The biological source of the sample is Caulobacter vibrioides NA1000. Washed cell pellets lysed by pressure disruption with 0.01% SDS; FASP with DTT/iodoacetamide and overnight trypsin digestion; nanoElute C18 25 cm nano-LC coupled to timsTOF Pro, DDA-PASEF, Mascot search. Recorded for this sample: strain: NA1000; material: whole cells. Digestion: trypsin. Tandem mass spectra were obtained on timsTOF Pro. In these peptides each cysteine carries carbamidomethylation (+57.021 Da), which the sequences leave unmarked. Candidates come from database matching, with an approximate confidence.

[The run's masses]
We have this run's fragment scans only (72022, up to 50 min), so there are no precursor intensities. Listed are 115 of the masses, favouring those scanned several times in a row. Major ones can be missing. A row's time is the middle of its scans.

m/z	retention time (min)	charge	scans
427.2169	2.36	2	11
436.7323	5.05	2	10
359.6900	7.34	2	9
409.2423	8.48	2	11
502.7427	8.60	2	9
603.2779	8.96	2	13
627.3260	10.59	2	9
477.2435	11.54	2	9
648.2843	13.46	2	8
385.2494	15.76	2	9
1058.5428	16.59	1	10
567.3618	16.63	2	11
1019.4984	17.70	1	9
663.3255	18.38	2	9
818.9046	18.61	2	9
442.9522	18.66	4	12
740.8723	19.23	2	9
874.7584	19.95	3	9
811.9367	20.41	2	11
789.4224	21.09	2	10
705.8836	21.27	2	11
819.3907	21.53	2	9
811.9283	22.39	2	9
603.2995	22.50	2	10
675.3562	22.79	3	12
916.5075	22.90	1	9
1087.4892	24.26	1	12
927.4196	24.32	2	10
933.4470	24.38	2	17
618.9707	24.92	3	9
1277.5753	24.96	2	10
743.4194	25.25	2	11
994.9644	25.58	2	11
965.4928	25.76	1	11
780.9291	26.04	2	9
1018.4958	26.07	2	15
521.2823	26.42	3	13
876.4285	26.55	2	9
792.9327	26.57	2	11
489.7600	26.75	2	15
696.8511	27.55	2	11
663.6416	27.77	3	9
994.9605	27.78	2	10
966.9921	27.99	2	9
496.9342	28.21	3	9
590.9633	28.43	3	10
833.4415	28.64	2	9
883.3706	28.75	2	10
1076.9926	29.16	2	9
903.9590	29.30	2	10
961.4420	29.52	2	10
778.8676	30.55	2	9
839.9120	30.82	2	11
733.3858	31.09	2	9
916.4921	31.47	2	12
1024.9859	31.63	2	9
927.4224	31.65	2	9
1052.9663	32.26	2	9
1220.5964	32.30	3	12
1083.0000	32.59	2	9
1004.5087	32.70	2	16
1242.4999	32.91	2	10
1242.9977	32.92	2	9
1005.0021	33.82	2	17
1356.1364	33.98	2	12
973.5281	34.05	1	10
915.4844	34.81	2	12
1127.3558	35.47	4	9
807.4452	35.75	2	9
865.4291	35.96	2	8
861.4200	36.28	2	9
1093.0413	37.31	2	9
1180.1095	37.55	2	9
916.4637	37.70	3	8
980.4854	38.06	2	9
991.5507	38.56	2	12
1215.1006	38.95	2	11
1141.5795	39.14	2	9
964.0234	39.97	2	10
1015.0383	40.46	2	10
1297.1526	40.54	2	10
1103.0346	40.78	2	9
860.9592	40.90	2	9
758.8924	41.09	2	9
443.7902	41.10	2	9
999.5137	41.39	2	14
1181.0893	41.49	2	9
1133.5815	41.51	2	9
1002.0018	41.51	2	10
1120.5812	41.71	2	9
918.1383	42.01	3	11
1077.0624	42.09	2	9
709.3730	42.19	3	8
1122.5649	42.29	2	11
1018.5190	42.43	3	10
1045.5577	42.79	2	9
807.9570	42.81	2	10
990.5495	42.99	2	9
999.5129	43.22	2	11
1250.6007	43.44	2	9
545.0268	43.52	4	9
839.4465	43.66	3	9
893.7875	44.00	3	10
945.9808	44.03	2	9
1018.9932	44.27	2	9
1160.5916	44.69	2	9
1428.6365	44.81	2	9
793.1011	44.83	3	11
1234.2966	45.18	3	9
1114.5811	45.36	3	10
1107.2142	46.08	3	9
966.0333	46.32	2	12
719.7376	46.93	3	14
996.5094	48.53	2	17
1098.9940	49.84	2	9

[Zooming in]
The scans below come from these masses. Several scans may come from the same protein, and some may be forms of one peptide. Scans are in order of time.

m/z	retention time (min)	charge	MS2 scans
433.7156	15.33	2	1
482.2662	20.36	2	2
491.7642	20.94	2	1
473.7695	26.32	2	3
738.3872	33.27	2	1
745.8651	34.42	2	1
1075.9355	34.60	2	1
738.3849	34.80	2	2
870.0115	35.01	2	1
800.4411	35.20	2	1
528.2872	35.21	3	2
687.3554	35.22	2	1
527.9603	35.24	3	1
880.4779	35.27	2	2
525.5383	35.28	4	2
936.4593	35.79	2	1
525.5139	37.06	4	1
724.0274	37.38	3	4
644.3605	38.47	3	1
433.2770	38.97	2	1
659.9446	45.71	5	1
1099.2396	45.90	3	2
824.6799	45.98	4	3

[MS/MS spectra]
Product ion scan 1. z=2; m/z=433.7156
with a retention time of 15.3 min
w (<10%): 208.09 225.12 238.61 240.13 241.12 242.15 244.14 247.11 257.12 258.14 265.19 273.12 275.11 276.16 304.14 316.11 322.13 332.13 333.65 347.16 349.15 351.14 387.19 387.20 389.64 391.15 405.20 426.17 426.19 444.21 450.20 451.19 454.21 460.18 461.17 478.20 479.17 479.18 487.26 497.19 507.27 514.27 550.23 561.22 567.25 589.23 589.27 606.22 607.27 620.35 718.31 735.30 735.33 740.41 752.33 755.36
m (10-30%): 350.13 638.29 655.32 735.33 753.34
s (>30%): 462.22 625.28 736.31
First choice: LQYGEEK
Est. probability: 99%
Other contenders: none
Source protein: Large ribosomal subunit protein bL25 (rplY, B8GZU9)
Peaks accounted for: y_2 = 276.16 | y_3 = 405.20 | y_4 = 462.22 | y_5 = 625.28 | y_6 = 753.34 | b_2 = 242.15 | y_2-18 = 258.14 | y_3-18 = 387.19 | y_4-18 = 444.21 | y_5-18 = 607.27 | y_5-18^2+ = 304.14 | y_6-18 = 735.33 | y_6-17 = 736.31 | b_2-17 = 225.12 | GEE internal = 316.11 | YGE-18 internal = 332.13 | QYG internal = 349.15 | YGE internal = 350.13 | QYGE internal = 478.20 | YGEE internal = 479.17

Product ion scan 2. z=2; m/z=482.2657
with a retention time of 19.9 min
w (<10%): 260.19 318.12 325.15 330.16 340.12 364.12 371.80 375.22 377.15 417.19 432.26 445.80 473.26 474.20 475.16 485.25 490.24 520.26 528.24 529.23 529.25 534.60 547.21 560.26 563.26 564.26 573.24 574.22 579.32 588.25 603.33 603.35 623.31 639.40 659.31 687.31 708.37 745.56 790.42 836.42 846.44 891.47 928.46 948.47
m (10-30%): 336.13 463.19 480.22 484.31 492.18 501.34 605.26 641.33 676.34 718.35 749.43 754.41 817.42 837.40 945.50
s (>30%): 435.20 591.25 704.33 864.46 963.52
First choice: VDE[-18.0106]HQLIK
Est. probability: 85%
Other contenders: none
Source protein: Large ribosomal subunit protein bL25 (rplY, B8GZU9)
Peaks accounted for: y_2 = 260.19 | y_4 = 501.34 | y_6 = 749.43 | y_6^2+ = 375.22 | y_7 = 864.46 | b_4 = 463.19 | b_5 = 591.25 | b_6 = 704.33 | b_7 = 817.42 | y_4-17 = 484.31 | y_7-18 = 846.44 | b_5-18 = 573.24 | b_5-17 = 574.22 | b_6-17 = 687.31 | a_4 = 435.20 | a_5 = 563.26 | a_6 = 676.34 | precursor-18^2+ = 473.26 | precursor = 963.52 | DE[-18.0106]H internal = 364.12 | E[-18.0106]HQL internal = 490.24 | DE[-18.0106]HQ internal = 492.18

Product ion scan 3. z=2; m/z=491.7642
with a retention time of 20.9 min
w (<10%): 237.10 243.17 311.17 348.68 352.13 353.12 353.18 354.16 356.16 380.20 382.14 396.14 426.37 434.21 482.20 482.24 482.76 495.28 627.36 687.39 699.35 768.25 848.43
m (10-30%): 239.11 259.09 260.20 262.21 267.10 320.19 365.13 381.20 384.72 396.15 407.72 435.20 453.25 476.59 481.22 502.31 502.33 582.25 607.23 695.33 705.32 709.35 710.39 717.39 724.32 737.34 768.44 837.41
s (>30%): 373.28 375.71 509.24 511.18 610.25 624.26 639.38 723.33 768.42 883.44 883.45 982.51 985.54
Relative to scan 2, the neutral mass is about 19.00 Da heavier. Recurring here: scan 2's y_2. Moved by the same mass, divided by the ion's charge: scan 2's b_5 to 610.25, b_6 to 723.33, y_6 to 768.42, y_6^2+ to 384.72, y_7 to 883.45.
First choice: VDEHQ[+0.9840]LIK
Est. probability: 98%
Other contenders: none
Source protein: Large ribosomal subunit protein bL25 (rplY, B8GZU9)
Peaks accounted for: y_2 = 260.20 | y_3 = 373.28 | y_4 = 502.33 | y_5 = 639.38 | y_5^2+ = 320.19 | y_6 = 768.42 | y_6^2+ = 384.72 | y_7 = 883.45 | b_5 = 610.25 | b_6 = 723.33 | y_2-17 = 243.17 | y_6-18^2+ = 375.71 | b_6-18 = 705.32 | a_6 = 695.33 | precursor-18^2+ = 482.76 | precursor = 982.51 | DEH internal = 382.14 | EHQ[+0.9840] internal = 396.15 | EHQ[+0.9840]L internal = 509.24 | DEHQ[+0.9840] internal = 511.18

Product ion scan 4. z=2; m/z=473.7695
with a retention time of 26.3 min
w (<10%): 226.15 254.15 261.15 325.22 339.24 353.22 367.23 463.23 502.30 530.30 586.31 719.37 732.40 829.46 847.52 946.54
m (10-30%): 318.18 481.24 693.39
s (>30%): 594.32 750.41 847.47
First choice: VPGVLYGGGK
Est. probability: 99%
Other contenders: none
Source protein: Large ribosomal subunit protein bL25 (rplY, B8GZU9)
Peaks accounted for: y_3 = 261.15 | y_4 = 318.18 | y_5 = 481.24 | y_6 = 594.32 | y_7 = 693.39 | y_8 = 750.41 | y_9 = 847.47 | b_3 = 254.15 | b_4 = 353.22 | a_3 = 226.15 | a_4 = 325.22 | precursor = 946.54 | PGVL internal = 367.23 | PGVLY internal = 530.30

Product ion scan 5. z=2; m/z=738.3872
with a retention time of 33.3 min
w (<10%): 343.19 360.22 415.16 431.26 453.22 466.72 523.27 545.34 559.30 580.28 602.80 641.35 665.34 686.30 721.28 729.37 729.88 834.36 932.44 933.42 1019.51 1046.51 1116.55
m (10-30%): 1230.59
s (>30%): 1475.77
First choice: PAMDRDFVIANVK
Est. probability: 99%
Other contenders: none
Source protein: Large ribosomal subunit protein bL25 (rplY, B8GZU9)
Peaks accounted for: y_3 = 360.22 | y_4 = 431.26 | b_4 = 415.16 | b_6 = 686.30 | b_8 = 932.44 | b_8^2+ = 466.72 | b_9^2+ = 523.27 | b_10 = 1116.55 | b_11 = 1230.59 | b_12^2+ = 665.34 | y_3-17 = 343.19 | precursor-18^2+ = 729.37 | precursor-17^2+ = 729.88 | precursor = 1475.77

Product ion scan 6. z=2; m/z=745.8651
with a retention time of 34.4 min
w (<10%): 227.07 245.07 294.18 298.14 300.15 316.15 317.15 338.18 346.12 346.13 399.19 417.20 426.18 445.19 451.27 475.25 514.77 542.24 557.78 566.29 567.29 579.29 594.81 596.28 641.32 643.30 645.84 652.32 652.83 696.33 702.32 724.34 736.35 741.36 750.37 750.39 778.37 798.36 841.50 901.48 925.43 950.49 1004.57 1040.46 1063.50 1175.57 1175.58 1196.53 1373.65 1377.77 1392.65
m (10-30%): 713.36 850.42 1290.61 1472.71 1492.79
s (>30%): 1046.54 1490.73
First choice: VTDEPVHFDLYR
Est. probability: 99%
Other contenders: none
Source protein: Large ribosomal subunit protein bL25 (rplY, B8GZU9)
Peaks accounted for: y_2 = 338.18 | y_3 = 451.27 | y_4 = 566.29 | y_5 = 713.36 | y_6 = 850.42 | y_7^2+ = 475.25 | y_8 = 1046.54 | y_9 = 1175.58 | y_10 = 1290.61 | y_11^2+ = 696.33 | b_3 = 316.15 | b_4 = 445.19 | b_5 = 542.24 | b_6 = 641.32 | b_7 = 778.37 | b_8 = 925.43 | b_9 = 1040.46 | y_6-17^2+ = 417.20 | y_8-18^2+ = 514.77 | y_9-18^2+ = 579.29 | y_11-18 = 1373.65 | b_3-18 = 298.14 | precursor = 1490.73 | PVHFD internal = 596.28

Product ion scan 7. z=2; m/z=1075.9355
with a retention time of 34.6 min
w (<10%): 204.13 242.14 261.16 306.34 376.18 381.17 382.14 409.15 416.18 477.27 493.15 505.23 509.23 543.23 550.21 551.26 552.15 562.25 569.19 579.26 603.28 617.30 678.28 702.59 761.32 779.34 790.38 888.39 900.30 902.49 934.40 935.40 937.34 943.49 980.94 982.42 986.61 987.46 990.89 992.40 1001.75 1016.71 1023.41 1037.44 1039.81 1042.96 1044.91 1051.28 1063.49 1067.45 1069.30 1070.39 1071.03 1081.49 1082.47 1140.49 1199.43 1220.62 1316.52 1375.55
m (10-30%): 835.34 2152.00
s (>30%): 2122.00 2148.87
First choice: AVCTFCDTDFVGTDGEN[+0.9840]GGK
Est. probability: 98%
Other contenders: none
Source protein: 7-carboxy-7-deazaguanine synthase (queE, Q9A3P3)
Peaks accounted for: y_2 = 204.13 | y_3 = 261.16 | y_4 = 376.18 | y_5 = 505.23 | y_6 = 562.25 | y_9 = 835.34 | y_10 = 934.40 | y_11 = 1081.49 | y_18^2+ = 990.89 | b_5 = 579.26 | b_9 = 1070.39 | b_11 = 1316.52 | b_8-18 = 937.34 | b_10-18 = 1199.43 | CTFC internal = 569.19

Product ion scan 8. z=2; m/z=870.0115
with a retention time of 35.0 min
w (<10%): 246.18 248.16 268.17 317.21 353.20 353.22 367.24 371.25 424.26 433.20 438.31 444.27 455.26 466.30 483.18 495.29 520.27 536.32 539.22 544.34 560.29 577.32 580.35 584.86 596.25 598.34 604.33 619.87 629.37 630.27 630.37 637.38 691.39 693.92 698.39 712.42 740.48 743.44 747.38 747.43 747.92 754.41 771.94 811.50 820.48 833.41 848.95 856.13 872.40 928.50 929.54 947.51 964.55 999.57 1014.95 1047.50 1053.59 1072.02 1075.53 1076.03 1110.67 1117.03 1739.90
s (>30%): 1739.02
First choice: VPGVLYGGGKAPVNIAVK
Est. probability: 99%
Other contenders: none
Source protein: Large ribosomal subunit protein bL25 (rplY, B8GZU9)
Peaks accounted for: y_2 = 246.18 | y_5 = 544.34 | y_7 = 740.48 | y_8 = 811.50 | y_12 = 1110.67 | y_14^2+ = 693.92 | y_15^2+ = 743.44 | y_17^2+ = 820.48 | b_4 = 353.22 | b_5 = 466.30 | b_6 = 629.37 | b_11 = 999.57 | b_13^2+ = 598.34 | b_16^2+ = 747.43 | precursor = 1739.02

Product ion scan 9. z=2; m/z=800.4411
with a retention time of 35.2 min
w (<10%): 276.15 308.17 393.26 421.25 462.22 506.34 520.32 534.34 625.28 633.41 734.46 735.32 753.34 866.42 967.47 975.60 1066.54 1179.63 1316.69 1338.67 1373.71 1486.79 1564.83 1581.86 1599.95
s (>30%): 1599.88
Against scan 1, this peptide measures about 733.45 Da heavier. Shared peaks include scan 1's y_2, y_4, y_5 and y_6. Shifted by that mass: that scan's b_2 to 975.60 (b_9 here).
First choice: LLGHLVTLQYGEEK
Est. probability: 99%
Other contenders: none
Source protein: Large ribosomal subunit protein bL25 (rplY, B8GZU9)
Peaks accounted for: y_2 = 276.15 | y_4 = 462.22 | y_5 = 625.28 | y_6 = 753.34 | y_7 = 866.42 | y_8 = 967.47 | y_9 = 1066.54 | y_10 = 1179.63 | y_11 = 1316.69 | y_12 = 1373.71 | y_13 = 1486.79 | b_4 = 421.25 | b_5 = 534.34 | b_6 = 633.41 | b_7 = 734.46 | b_9 = 975.60 | a_4 = 393.26 | a_5 = 506.34 | precursor = 1599.88 | LGH internal = 308.17

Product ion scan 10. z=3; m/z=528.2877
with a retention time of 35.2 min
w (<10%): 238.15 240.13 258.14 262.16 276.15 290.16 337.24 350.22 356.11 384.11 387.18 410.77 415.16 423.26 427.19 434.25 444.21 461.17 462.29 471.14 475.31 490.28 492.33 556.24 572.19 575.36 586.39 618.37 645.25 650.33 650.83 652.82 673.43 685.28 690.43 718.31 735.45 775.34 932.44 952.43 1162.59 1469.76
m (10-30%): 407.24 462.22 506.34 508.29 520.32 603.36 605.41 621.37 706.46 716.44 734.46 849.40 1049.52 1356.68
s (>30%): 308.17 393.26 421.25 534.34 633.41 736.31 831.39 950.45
Compared with scan 9, this peptide measures about 17.03 Da lighter. Recurring here: scan 9's b_4, b_5, b_6, b_7, y_2 and y_4. Shifted by that mass: scan 9's y_6 to 736.31, y_7 to 849.40, y_8 to 950.45, y_9 to 1049.52, y_10 to 1162.59.
First choice: LLGHLVTLQ[-17.0265]YGEEK
Est. probability: 75%
Other contenders: none
Source protein: Large ribosomal subunit protein bL25 (rplY, B8GZU9), if the peptide is right
Peaks accounted for: y_2 = 276.15 | y_4 = 462.22 | y_6 = 736.31 | y_7 = 849.40 | y_8 = 950.45 | y_9 = 1049.52 | y_10 = 1162.59 | y_11^2+ = 650.33 | y_12 = 1356.68 | y_13 = 1469.76 | b_4 = 421.25 | b_5 = 534.34 | b_6 = 633.41 | b_7 = 734.46 | y_2-18 = 258.14 | y_3-18 = 387.18 | y_4-18 = 444.21 | y_6-18 = 718.31 | y_7-18 = 831.39 | y_8-18 = 932.44 | b_7-18 = 716.44 | a_4 = 393.26 | a_5 = 506.34 | a_6 = 605.41 | a_7 = 706.46 | LGH internal = 308.17 | GHLV internal = 407.24 | Q[-17.0265]YGE internal = 461.17 | y_11^2+ iso1 = 650.83

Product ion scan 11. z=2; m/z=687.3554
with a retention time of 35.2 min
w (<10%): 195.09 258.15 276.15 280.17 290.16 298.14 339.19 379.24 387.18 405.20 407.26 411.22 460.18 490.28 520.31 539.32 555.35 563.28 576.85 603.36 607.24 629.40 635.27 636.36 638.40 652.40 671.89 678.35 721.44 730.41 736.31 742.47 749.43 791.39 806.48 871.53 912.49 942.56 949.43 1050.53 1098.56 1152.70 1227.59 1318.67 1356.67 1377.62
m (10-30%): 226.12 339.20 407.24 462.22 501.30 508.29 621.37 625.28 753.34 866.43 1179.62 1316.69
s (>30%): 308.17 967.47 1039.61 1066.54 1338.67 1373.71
Compared with scan 9, this peptide measures about 226.17 Da lighter. The peaks in common include that scan's y_4, y_5, y_6, y_7, y_8, y_9, y_10 and y_11. Shifted by that mass: scan 9's b_4 to 195.09 (b_2 here), b_5 to 308.17 (b_3 here), b_6 to 407.24 (b_4 here), b_7 to 508.29 (b_5 here), b_9 to 749.43 (b_7 here).
First choice: GHLVTLQYGEEK
Est. probability: 99%
Other contenders: none
Source protein: Large ribosomal subunit protein bL25 (rplY, B8GZU9)
Peaks accounted for: y_2 = 276.15 | y_3 = 405.20 | y_4 = 462.22 | y_5 = 625.28 | y_6 = 753.34 | y_7 = 866.43 | y_8 = 967.47 | y_9 = 1066.54 | y_10 = 1179.62 | y_11 = 1316.69 | b_2 = 195.09 | b_3 = 308.17 | b_4 = 407.24 | b_5 = 508.29 | b_6 = 621.37 | b_7 = 749.43 | b_8 = 912.49 | b_10 = 1098.56 | b_11 = 1227.59 | y_2-18 = 258.15 | y_3-18 = 387.18 | y_6-17 = 736.31 | b_3-18 = 290.16 | b_5-18 = 490.28 | b_6-18 = 603.36 | a_3 = 280.17 | a_4 = 379.24 | a_7 = 721.44 | precursor-18^2+ = 678.35 | precursor = 1373.71

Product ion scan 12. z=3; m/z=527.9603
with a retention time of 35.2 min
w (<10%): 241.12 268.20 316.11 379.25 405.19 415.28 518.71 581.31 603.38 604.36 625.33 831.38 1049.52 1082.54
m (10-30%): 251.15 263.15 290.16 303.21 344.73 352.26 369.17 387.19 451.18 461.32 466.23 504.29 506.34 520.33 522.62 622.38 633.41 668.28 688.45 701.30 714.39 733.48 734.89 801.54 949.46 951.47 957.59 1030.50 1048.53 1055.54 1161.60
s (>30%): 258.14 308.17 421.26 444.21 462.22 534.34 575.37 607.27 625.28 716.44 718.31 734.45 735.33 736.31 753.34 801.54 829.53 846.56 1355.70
Against scan 9, the neutral mass is about 18.01 Da lighter. Shared peaks include that scan's b_4, b_5, b_6, y_4, y_5 and y_6. Shifted by that mass: scan 9's b_7 to 716.44, b_9 to 957.59, y_8 to 949.46, y_9 to 1048.53, y_10 to 1161.60.
First choice: LLGHLVT[-18.0106]LQYGEEK
Est. probability: 50%
Other contenders: none
Source protein: Large ribosomal subunit protein bL25 (rplY, B8GZU9), if the peptide is right
Peaks accounted for: y_3 = 405.19 | y_4 = 462.22 | y_5 = 625.28 | y_6 = 753.34 | y_8 = 949.46 | y_9 = 1048.53 | y_10 = 1161.60 | y_10^2+ = 581.31 | y_12 = 1355.70 | y_13^2+ = 734.89 | b_4 = 421.26 | b_5 = 534.34 | b_6 = 633.41 | b_7 = 716.44 | b_8 = 829.53 | b_9 = 957.59 | y_2-18 = 258.14 | y_3-18 = 387.19 | y_4-18 = 444.21 | y_5-18 = 607.27 | y_6-18 = 735.33 | y_6-17 = 736.31 | y_8-18^2+ = 466.23 | a_5 = 506.34 | a_7 = 688.45 | a_8 = 801.54 | GEE internal = 316.11

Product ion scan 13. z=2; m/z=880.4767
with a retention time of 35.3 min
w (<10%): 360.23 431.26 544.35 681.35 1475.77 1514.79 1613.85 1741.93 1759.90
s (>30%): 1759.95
Compared with scan 5, this peptide measures about 284.18 Da heavier. The peaks in common include that scan's y_3 and y_4. Shifted by that mass: that scan's b_11 to 1514.79 (b_14 here).
First choice: GVKPAMDRDFVIANVK
Est. probability: 90%
Other contenders: none
Source protein: Large ribosomal subunit protein bL25 (rplY, B8GZU9)
Peaks accounted for: y_3 = 360.23 | y_4 = 431.26 | y_5 = 544.35 | y_13 = 1475.77 | b_14 = 1514.79 | b_15 = 1613.85 | y_12-17^2+ = 681.35 | precursor = 1759.95

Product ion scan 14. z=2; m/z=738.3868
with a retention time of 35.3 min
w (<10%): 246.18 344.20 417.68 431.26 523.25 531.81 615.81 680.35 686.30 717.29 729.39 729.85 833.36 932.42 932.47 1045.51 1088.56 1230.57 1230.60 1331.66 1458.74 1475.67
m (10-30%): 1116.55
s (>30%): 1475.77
Same precursor as scan 5, but 2 min later. Shared peaks include that scan's b_6, b_8, b_9^2+, b_10, b_11 and y_4.
First choice: PAMDRDFVIANVK
Est. probability: 99%
Other contenders: none
Source protein: Large ribosomal subunit protein bL25 (rplY, B8GZU9)
Peaks accounted for: y_2 = 246.18 | y_4 = 431.26 | b_6 = 686.30 | b_7 = 833.36 | b_8 = 932.42 | b_9 = 1045.51 | b_9^2+ = 523.25 | b_10 = 1116.55 | b_11 = 1230.60 | b_11^2+ = 615.81 | a_10 = 1088.56 | precursor-18^2+ = 729.39 | precursor = 1475.77

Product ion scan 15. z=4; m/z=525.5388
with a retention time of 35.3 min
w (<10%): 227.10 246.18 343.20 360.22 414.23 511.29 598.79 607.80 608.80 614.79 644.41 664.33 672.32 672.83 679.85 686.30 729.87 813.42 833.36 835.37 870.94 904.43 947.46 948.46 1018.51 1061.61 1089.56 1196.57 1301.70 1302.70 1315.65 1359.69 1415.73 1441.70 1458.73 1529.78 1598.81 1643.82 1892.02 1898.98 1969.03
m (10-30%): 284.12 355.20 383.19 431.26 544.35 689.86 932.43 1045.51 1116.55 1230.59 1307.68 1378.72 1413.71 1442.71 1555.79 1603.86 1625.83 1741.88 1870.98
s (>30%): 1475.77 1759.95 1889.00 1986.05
Against scan 13, this peptide measures about 339.19 Da heavier. Shared peaks include that scan's y_3, y_4, y_5 and y_13.
First choice: LPEGVKPAMDRDFVIANVK
Est. probability: 99%
Other contenders: none
Source protein: Large ribosomal subunit protein bL25 (rplY, B8GZU9)
Peaks accounted for: y_2 = 246.18 | y_3 = 360.22 | y_4 = 431.26 | y_5 = 544.35 | y_9 = 1061.61 | y_11 = 1307.68 | y_12 = 1378.72 | y_12^2+ = 689.86 | y_13 = 1475.77 | y_14 = 1603.86 | y_16 = 1759.95 | y_17 = 1889.00 | y_18 = 1986.05 | b_14 = 1555.79 | y_3-17 = 343.20 | y_4-17 = 414.23 | y_13-17 = 1458.73 | y_13-17^2+ = 729.87 | y_17-18 = 1870.98 | y_18-17 = 1969.03 | PE internal = 227.10 | PEG internal = 284.12 | PEGV internal = 383.19 | PEGVK internal = 511.29 | PAMDRD internal = 686.30

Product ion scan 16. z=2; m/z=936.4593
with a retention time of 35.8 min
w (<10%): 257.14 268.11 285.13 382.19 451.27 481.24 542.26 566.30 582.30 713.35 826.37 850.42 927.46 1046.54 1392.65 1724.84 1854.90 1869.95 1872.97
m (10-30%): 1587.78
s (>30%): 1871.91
Compared with scan 6, the neutral mass is about 381.19 Da heavier. Recurring here: scan 6's y_3, y_4, y_5, y_6 and y_8. Shifted by that mass: that scan's b_4 to 826.37 (b_7 here).
First choice: FHPVTDEPVHFDLYR
Est. probability: 99%
Other contenders: none
Source protein: Large ribosomal subunit protein bL25 (rplY, B8GZU9)
Peaks accounted for: y_3 = 451.27 | y_4 = 566.30 | y_5 = 713.35 | y_6 = 850.42 | y_8 = 1046.54 | y_13 = 1587.78 | y_14 = 1724.84 | b_2 = 285.13 | b_3 = 382.19 | b_5 = 582.30 | b_7 = 826.37 | a_2 = 257.14 | precursor-18^2+ = 927.46 | precursor = 1871.91

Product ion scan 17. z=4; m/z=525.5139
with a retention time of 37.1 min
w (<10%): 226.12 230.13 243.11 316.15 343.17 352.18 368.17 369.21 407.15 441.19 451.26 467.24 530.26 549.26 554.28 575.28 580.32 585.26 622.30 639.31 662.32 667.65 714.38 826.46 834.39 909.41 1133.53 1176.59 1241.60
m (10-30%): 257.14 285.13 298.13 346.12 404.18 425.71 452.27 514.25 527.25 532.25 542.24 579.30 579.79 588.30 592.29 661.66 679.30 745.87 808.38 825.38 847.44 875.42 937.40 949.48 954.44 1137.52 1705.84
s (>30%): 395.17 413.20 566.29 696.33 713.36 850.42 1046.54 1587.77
Compared with scan 16, the neutral mass is about 227.12 Da heavier. Shared peaks include scan 16's y_4, y_5, y_6, y_8 and y_13.
First choice: VQFHPVTDEPVHFDLYR
Est. probability: 99%
Other contenders: none
Source protein: Large ribosomal subunit protein bL25 (rplY, B8GZU9)
Peaks accounted for: y_4 = 566.29 | y_5 = 713.36 | y_6 = 850.42 | y_6^2+ = 425.71 | y_7 = 949.48 | y_8 = 1046.54 | y_9^2+ = 588.30 | y_11^2+ = 696.33 | y_12^2+ = 745.87 | y_13 = 1587.77 | b_9^2+ = 527.25 | y_4-17 = 549.26 | y_9-18^2+ = 579.30 | b_5-17 = 592.29 | b_10-17 = 1133.53 | b_16-17^2+ = 954.44 | FH-28 internal = 257.14 | FH internal = 285.13 | VTD internal = 316.15 | TDE internal = 346.12

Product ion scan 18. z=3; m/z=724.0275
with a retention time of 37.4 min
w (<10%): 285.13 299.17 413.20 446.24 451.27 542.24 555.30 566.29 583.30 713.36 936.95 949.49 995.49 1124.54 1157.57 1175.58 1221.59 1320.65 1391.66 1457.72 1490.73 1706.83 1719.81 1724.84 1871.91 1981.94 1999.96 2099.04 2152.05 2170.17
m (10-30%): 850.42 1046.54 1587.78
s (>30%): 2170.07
Compared with scan 17, this peptide measures about 71.03 Da heavier. Shared peaks include that scan's y_4, y_5, y_6, y_7, y_8 and y_13.
First choice: AVQFHPVTDEPVHFDLYR
Est. probability: 99%
Other contenders: none
Source protein: Large ribosomal subunit protein bL25 (rplY, B8GZU9)
Peaks accounted for: y_3 = 451.27 | y_4 = 566.29 | y_5 = 713.36 | y_6 = 850.42 | y_7 = 949.49 | y_8 = 1046.54 | y_9 = 1175.58 | y_11 = 1391.66 | y_12 = 1490.73 | y_13 = 1587.78 | y_14 = 1724.84 | y_15 = 1871.91 | y_16 = 1999.96 | y_17 = 2099.04 | b_3 = 299.17 | b_4 = 446.24 | b_5 = 583.30 | b_9 = 995.49 | b_10 = 1124.54 | b_11 = 1221.59 | b_12 = 1320.65 | b_13 = 1457.72 | b_15 = 1719.81 | y_9-18 = 1157.57 | y_14-18 = 1706.83 | y_16-18 = 1981.94 | a_5 = 555.30 | precursor = 2170.07 | FH internal = 285.13 | QFH internal = 413.20 | PVTDE internal = 542.24

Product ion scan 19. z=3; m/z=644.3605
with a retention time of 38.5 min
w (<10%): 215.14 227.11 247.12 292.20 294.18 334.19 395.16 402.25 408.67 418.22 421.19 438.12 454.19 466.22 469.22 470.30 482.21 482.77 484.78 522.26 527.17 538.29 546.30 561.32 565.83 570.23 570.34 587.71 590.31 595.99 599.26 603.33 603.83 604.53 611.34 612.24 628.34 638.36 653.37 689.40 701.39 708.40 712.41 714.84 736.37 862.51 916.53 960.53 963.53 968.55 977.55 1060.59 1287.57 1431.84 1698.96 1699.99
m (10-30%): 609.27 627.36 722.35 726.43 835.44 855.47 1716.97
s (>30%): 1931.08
First choice: VDEHQLIKIEVPVHFK
Est. probability: 99%
Other contenders: none
Source protein: Large ribosomal subunit protein bL25 (rplY, B8GZU9)
Peaks accounted for: y_2 = 294.18 | y_5 = 627.36 | y_6 = 726.43 | y_7 = 855.47 | y_8 = 968.55 | y_8^2+ = 484.78 | y_14 = 1716.97 | b_5 = 609.27 | b_6 = 722.35 | b_7 = 835.44 | b_7^2+ = 418.22 | b_8 = 963.53 | b_10^2+ = 603.33 | b_12^2+ = 701.39 | y_14-18 = 1698.96 | precursor-18^3+ = 638.36 | precursor = 1931.08 | PVH internal = 334.19 | KIEV internal = 470.30 | b_10^2+ iso1 = 603.83

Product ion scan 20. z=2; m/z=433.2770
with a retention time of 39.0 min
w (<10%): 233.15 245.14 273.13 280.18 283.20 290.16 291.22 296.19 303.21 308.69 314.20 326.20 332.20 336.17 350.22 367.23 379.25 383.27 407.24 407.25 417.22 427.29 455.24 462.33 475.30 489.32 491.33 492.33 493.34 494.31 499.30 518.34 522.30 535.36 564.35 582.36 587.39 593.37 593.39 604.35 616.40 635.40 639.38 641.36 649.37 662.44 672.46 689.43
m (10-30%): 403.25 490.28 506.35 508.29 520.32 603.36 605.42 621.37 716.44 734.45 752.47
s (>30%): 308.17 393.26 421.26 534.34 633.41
Compared with scan 9, this peptide measures about 734.33 Da lighter. Shared peaks include that scan's b_4, b_5, b_6 and b_7. Moved by the same mass: scan 9's y_8 to 233.15 (y_2 here), y_11 to 582.36 (y_5 here), y_12 to 639.38 (y_6 here), y_13 to 752.47 (y_7 here).
First choice: LLGHLVTL
Est. probability: 99%
Other contenders: none
Source protein: Large ribosomal subunit protein bL25 (rplY, B8GZU9)
Peaks accounted for: y_2 = 233.15 | y_5 = 582.36 | y_6 = 639.38 | y_7 = 752.47 | b_4 = 421.26 | b_5 = 534.34 | b_6 = 633.41 | b_7 = 734.45 | y_3-18 = 314.20 | y_4-18 = 427.29 | y_5-18 = 564.35 | y_6-18 = 621.37 | b_4-18 = 403.25 | b_7-18 = 716.44 | a_4 = 393.26 | a_5 = 506.35 | LGH internal = 308.17 | HLV internal = 350.22 | GHLV internal = 407.24

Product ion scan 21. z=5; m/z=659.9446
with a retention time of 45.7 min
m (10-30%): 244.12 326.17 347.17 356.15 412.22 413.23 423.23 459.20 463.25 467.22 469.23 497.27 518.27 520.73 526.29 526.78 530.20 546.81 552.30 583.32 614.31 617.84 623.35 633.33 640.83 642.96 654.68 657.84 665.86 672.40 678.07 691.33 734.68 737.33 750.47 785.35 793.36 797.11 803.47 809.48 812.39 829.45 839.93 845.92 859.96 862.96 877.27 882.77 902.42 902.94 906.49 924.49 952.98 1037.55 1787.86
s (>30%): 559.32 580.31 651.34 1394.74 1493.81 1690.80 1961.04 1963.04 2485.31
First choice: HTVELACPADKIPEELVIDLAGHDIGDVIR
Est. probability: 90%
Other contenders: none
Source protein: Large ribosomal subunit protein bL25 (rplY, B8GZU9)
Peaks accounted for: y_5 = 559.32 | y_6 = 672.40 | y_8 = 924.49 | y_10^2+ = 526.78 | y_11^2+ = 583.32 | y_12^2+ = 640.83 | y_18 = 1961.04 | y_19^2+ = 1037.55 | y_23 = 2485.31 | b_4 = 467.22 | b_5 = 580.31 | b_6 = 651.34 | b_6^2+ = 326.17 | b_15 = 1690.80 | b_15^2+ = 845.92 | y_8-18 = 906.49 | y_10-17^2+ = 518.27 | b_6-18 = 633.33 | b_7-18 = 793.36 | a_6 = 623.35 | PEE internal = 356.15 | PADK internal = 412.22

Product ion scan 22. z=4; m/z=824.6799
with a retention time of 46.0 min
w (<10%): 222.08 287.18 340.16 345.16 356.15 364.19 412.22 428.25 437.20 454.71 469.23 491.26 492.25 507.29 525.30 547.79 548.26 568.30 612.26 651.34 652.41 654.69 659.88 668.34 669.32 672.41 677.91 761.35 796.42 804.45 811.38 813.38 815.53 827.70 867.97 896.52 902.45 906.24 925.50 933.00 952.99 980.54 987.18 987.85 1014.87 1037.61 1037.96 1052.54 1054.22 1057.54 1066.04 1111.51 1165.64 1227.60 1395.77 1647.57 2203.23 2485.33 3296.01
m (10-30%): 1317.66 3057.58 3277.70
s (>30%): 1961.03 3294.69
Same neutral mass as scan 21, at another charge and at about the same time. Shared peaks include that scan's b_6, y_6, y_18 and y_23.
First choice: HTVELACPADKIPEELVIDLAGHDIGDVIR
Est. probability: 90%
Other contenders: none
Source protein: Large ribosomal subunit protein bL25 (rplY, B8GZU9)
Peaks accounted for: y_6 = 672.41 | y_9^2+ = 491.26 | y_10 = 1052.54 | y_11 = 1165.64 | y_16^2+ = 867.97 | y_18 = 1961.03 | y_23 = 2485.33 | y_28 = 3057.58 | b_6 = 651.34 | b_7 = 811.38 | b_8^2+ = 454.71 | b_12^2+ = 668.34 | b_16^2+ = 902.45 | b_19^2+ = 1066.04 | b_12-18 = 1317.66 | b_19-17^2+ = 1057.54 | LAC internal = 345.16 | PADK internal = 412.22 | IPEE internal = 469.23 | PADKI internal = 525.30 | PEELV internal = 568.30

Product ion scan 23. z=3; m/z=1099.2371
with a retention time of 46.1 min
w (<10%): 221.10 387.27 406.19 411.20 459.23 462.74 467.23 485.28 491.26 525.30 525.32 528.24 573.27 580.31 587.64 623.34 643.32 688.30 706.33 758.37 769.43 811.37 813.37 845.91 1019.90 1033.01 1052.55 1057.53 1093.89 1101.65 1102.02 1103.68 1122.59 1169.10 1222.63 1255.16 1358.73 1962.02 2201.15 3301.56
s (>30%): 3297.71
Same neutral mass as scan 22, in a different charge state and at about the same time. Shared peaks include that scan's b_7, y_9^2+ and y_10.
First choice: HTVELACPADKIPEELVIDLAGHDIGDVIR
Est. probability: 90%
Other contenders: none
Source protein: Large ribosomal subunit protein bL25 (rplY, B8GZU9)
Peaks accounted for: y_3 = 387.27 | y_8^2+ = 462.74 | y_9^2+ = 491.26 | y_10 = 1052.55 | b_4 = 467.23 | b_5 = 580.31 | b_7 = 811.37 | b_7^2+ = 406.19 | b_15^2+ = 845.91 | b_20^2+ = 1122.59 | b_23^2+ = 1255.16 | y_4-17 = 485.28 | y_7-18 = 769.43 | b_2-18 = 221.10 | b_19-17^2+ = 1057.53

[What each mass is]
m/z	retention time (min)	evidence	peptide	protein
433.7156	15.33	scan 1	LQYGEEK	rplY
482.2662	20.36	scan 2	VDE[-18.0106]HQLIK	rplY
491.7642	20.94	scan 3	VDEHQ[+0.9840]LIK	rplY
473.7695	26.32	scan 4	VPGVLYGGGK	rplY
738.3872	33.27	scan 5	PAMDRDFVIANVK	rplY
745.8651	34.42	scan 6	VTDEPVHFDLYR	rplY
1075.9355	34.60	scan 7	AVCTFCDTDFVGTDGEN[+0.9840]GGK	queE
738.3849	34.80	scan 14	PAMDRDFVIANVK	rplY
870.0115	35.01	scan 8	VPGVLYGGGKAPVNIAVK	rplY
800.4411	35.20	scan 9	LLGHLVTLQYGEEK	rplY
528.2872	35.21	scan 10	LLGHLVTLQ[-17.0265]YGEEK (uncertain)	rplY, if the peptide is right
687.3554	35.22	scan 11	GHLVTLQYGEEK	rplY
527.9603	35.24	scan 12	LLGHLVT[-18.0106]LQYGEEK (uncertain)	rplY, if the peptide is right
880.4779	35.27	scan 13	GVKPAMDRDFVIANVK	rplY
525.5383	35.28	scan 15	LPEGVKPAMDRDFVIANVK	rplY
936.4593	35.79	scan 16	FHPVTDEPVHFDLYR	rplY
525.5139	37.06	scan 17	VQFHPVTDEPVHFDLYR	rplY
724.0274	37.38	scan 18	AVQFHPVTDEPVHFDLYR	rplY
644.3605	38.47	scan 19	VDEHQLIKIEVPVHFK	rplY
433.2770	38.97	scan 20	LLGHLVTL	rplY
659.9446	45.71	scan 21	HTVELACPADKIPEELVIDLAGHDIGDVIR	rplY
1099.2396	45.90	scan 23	HTVELACPADKIPEELVIDLAGHDIGDVIR	rplY
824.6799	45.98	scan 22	HTVELACPADKIPEELVIDLAGHDIGDVIR	rplY

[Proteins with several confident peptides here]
- Scans 1, 2, 3, 4, 5, 6, 8, 9, 11, 13, 14, 15, 16, 17, 18, 19, 20, 21, 22 and 23: 16 peptides of Large ribosomal subunit protein bL25 (rplY, B8GZU9). These scans cover residues 28-45, 58-71, 78-111, 130-159 and 165-183 of its 197 residues. Scans 10 and 12 may belong here too.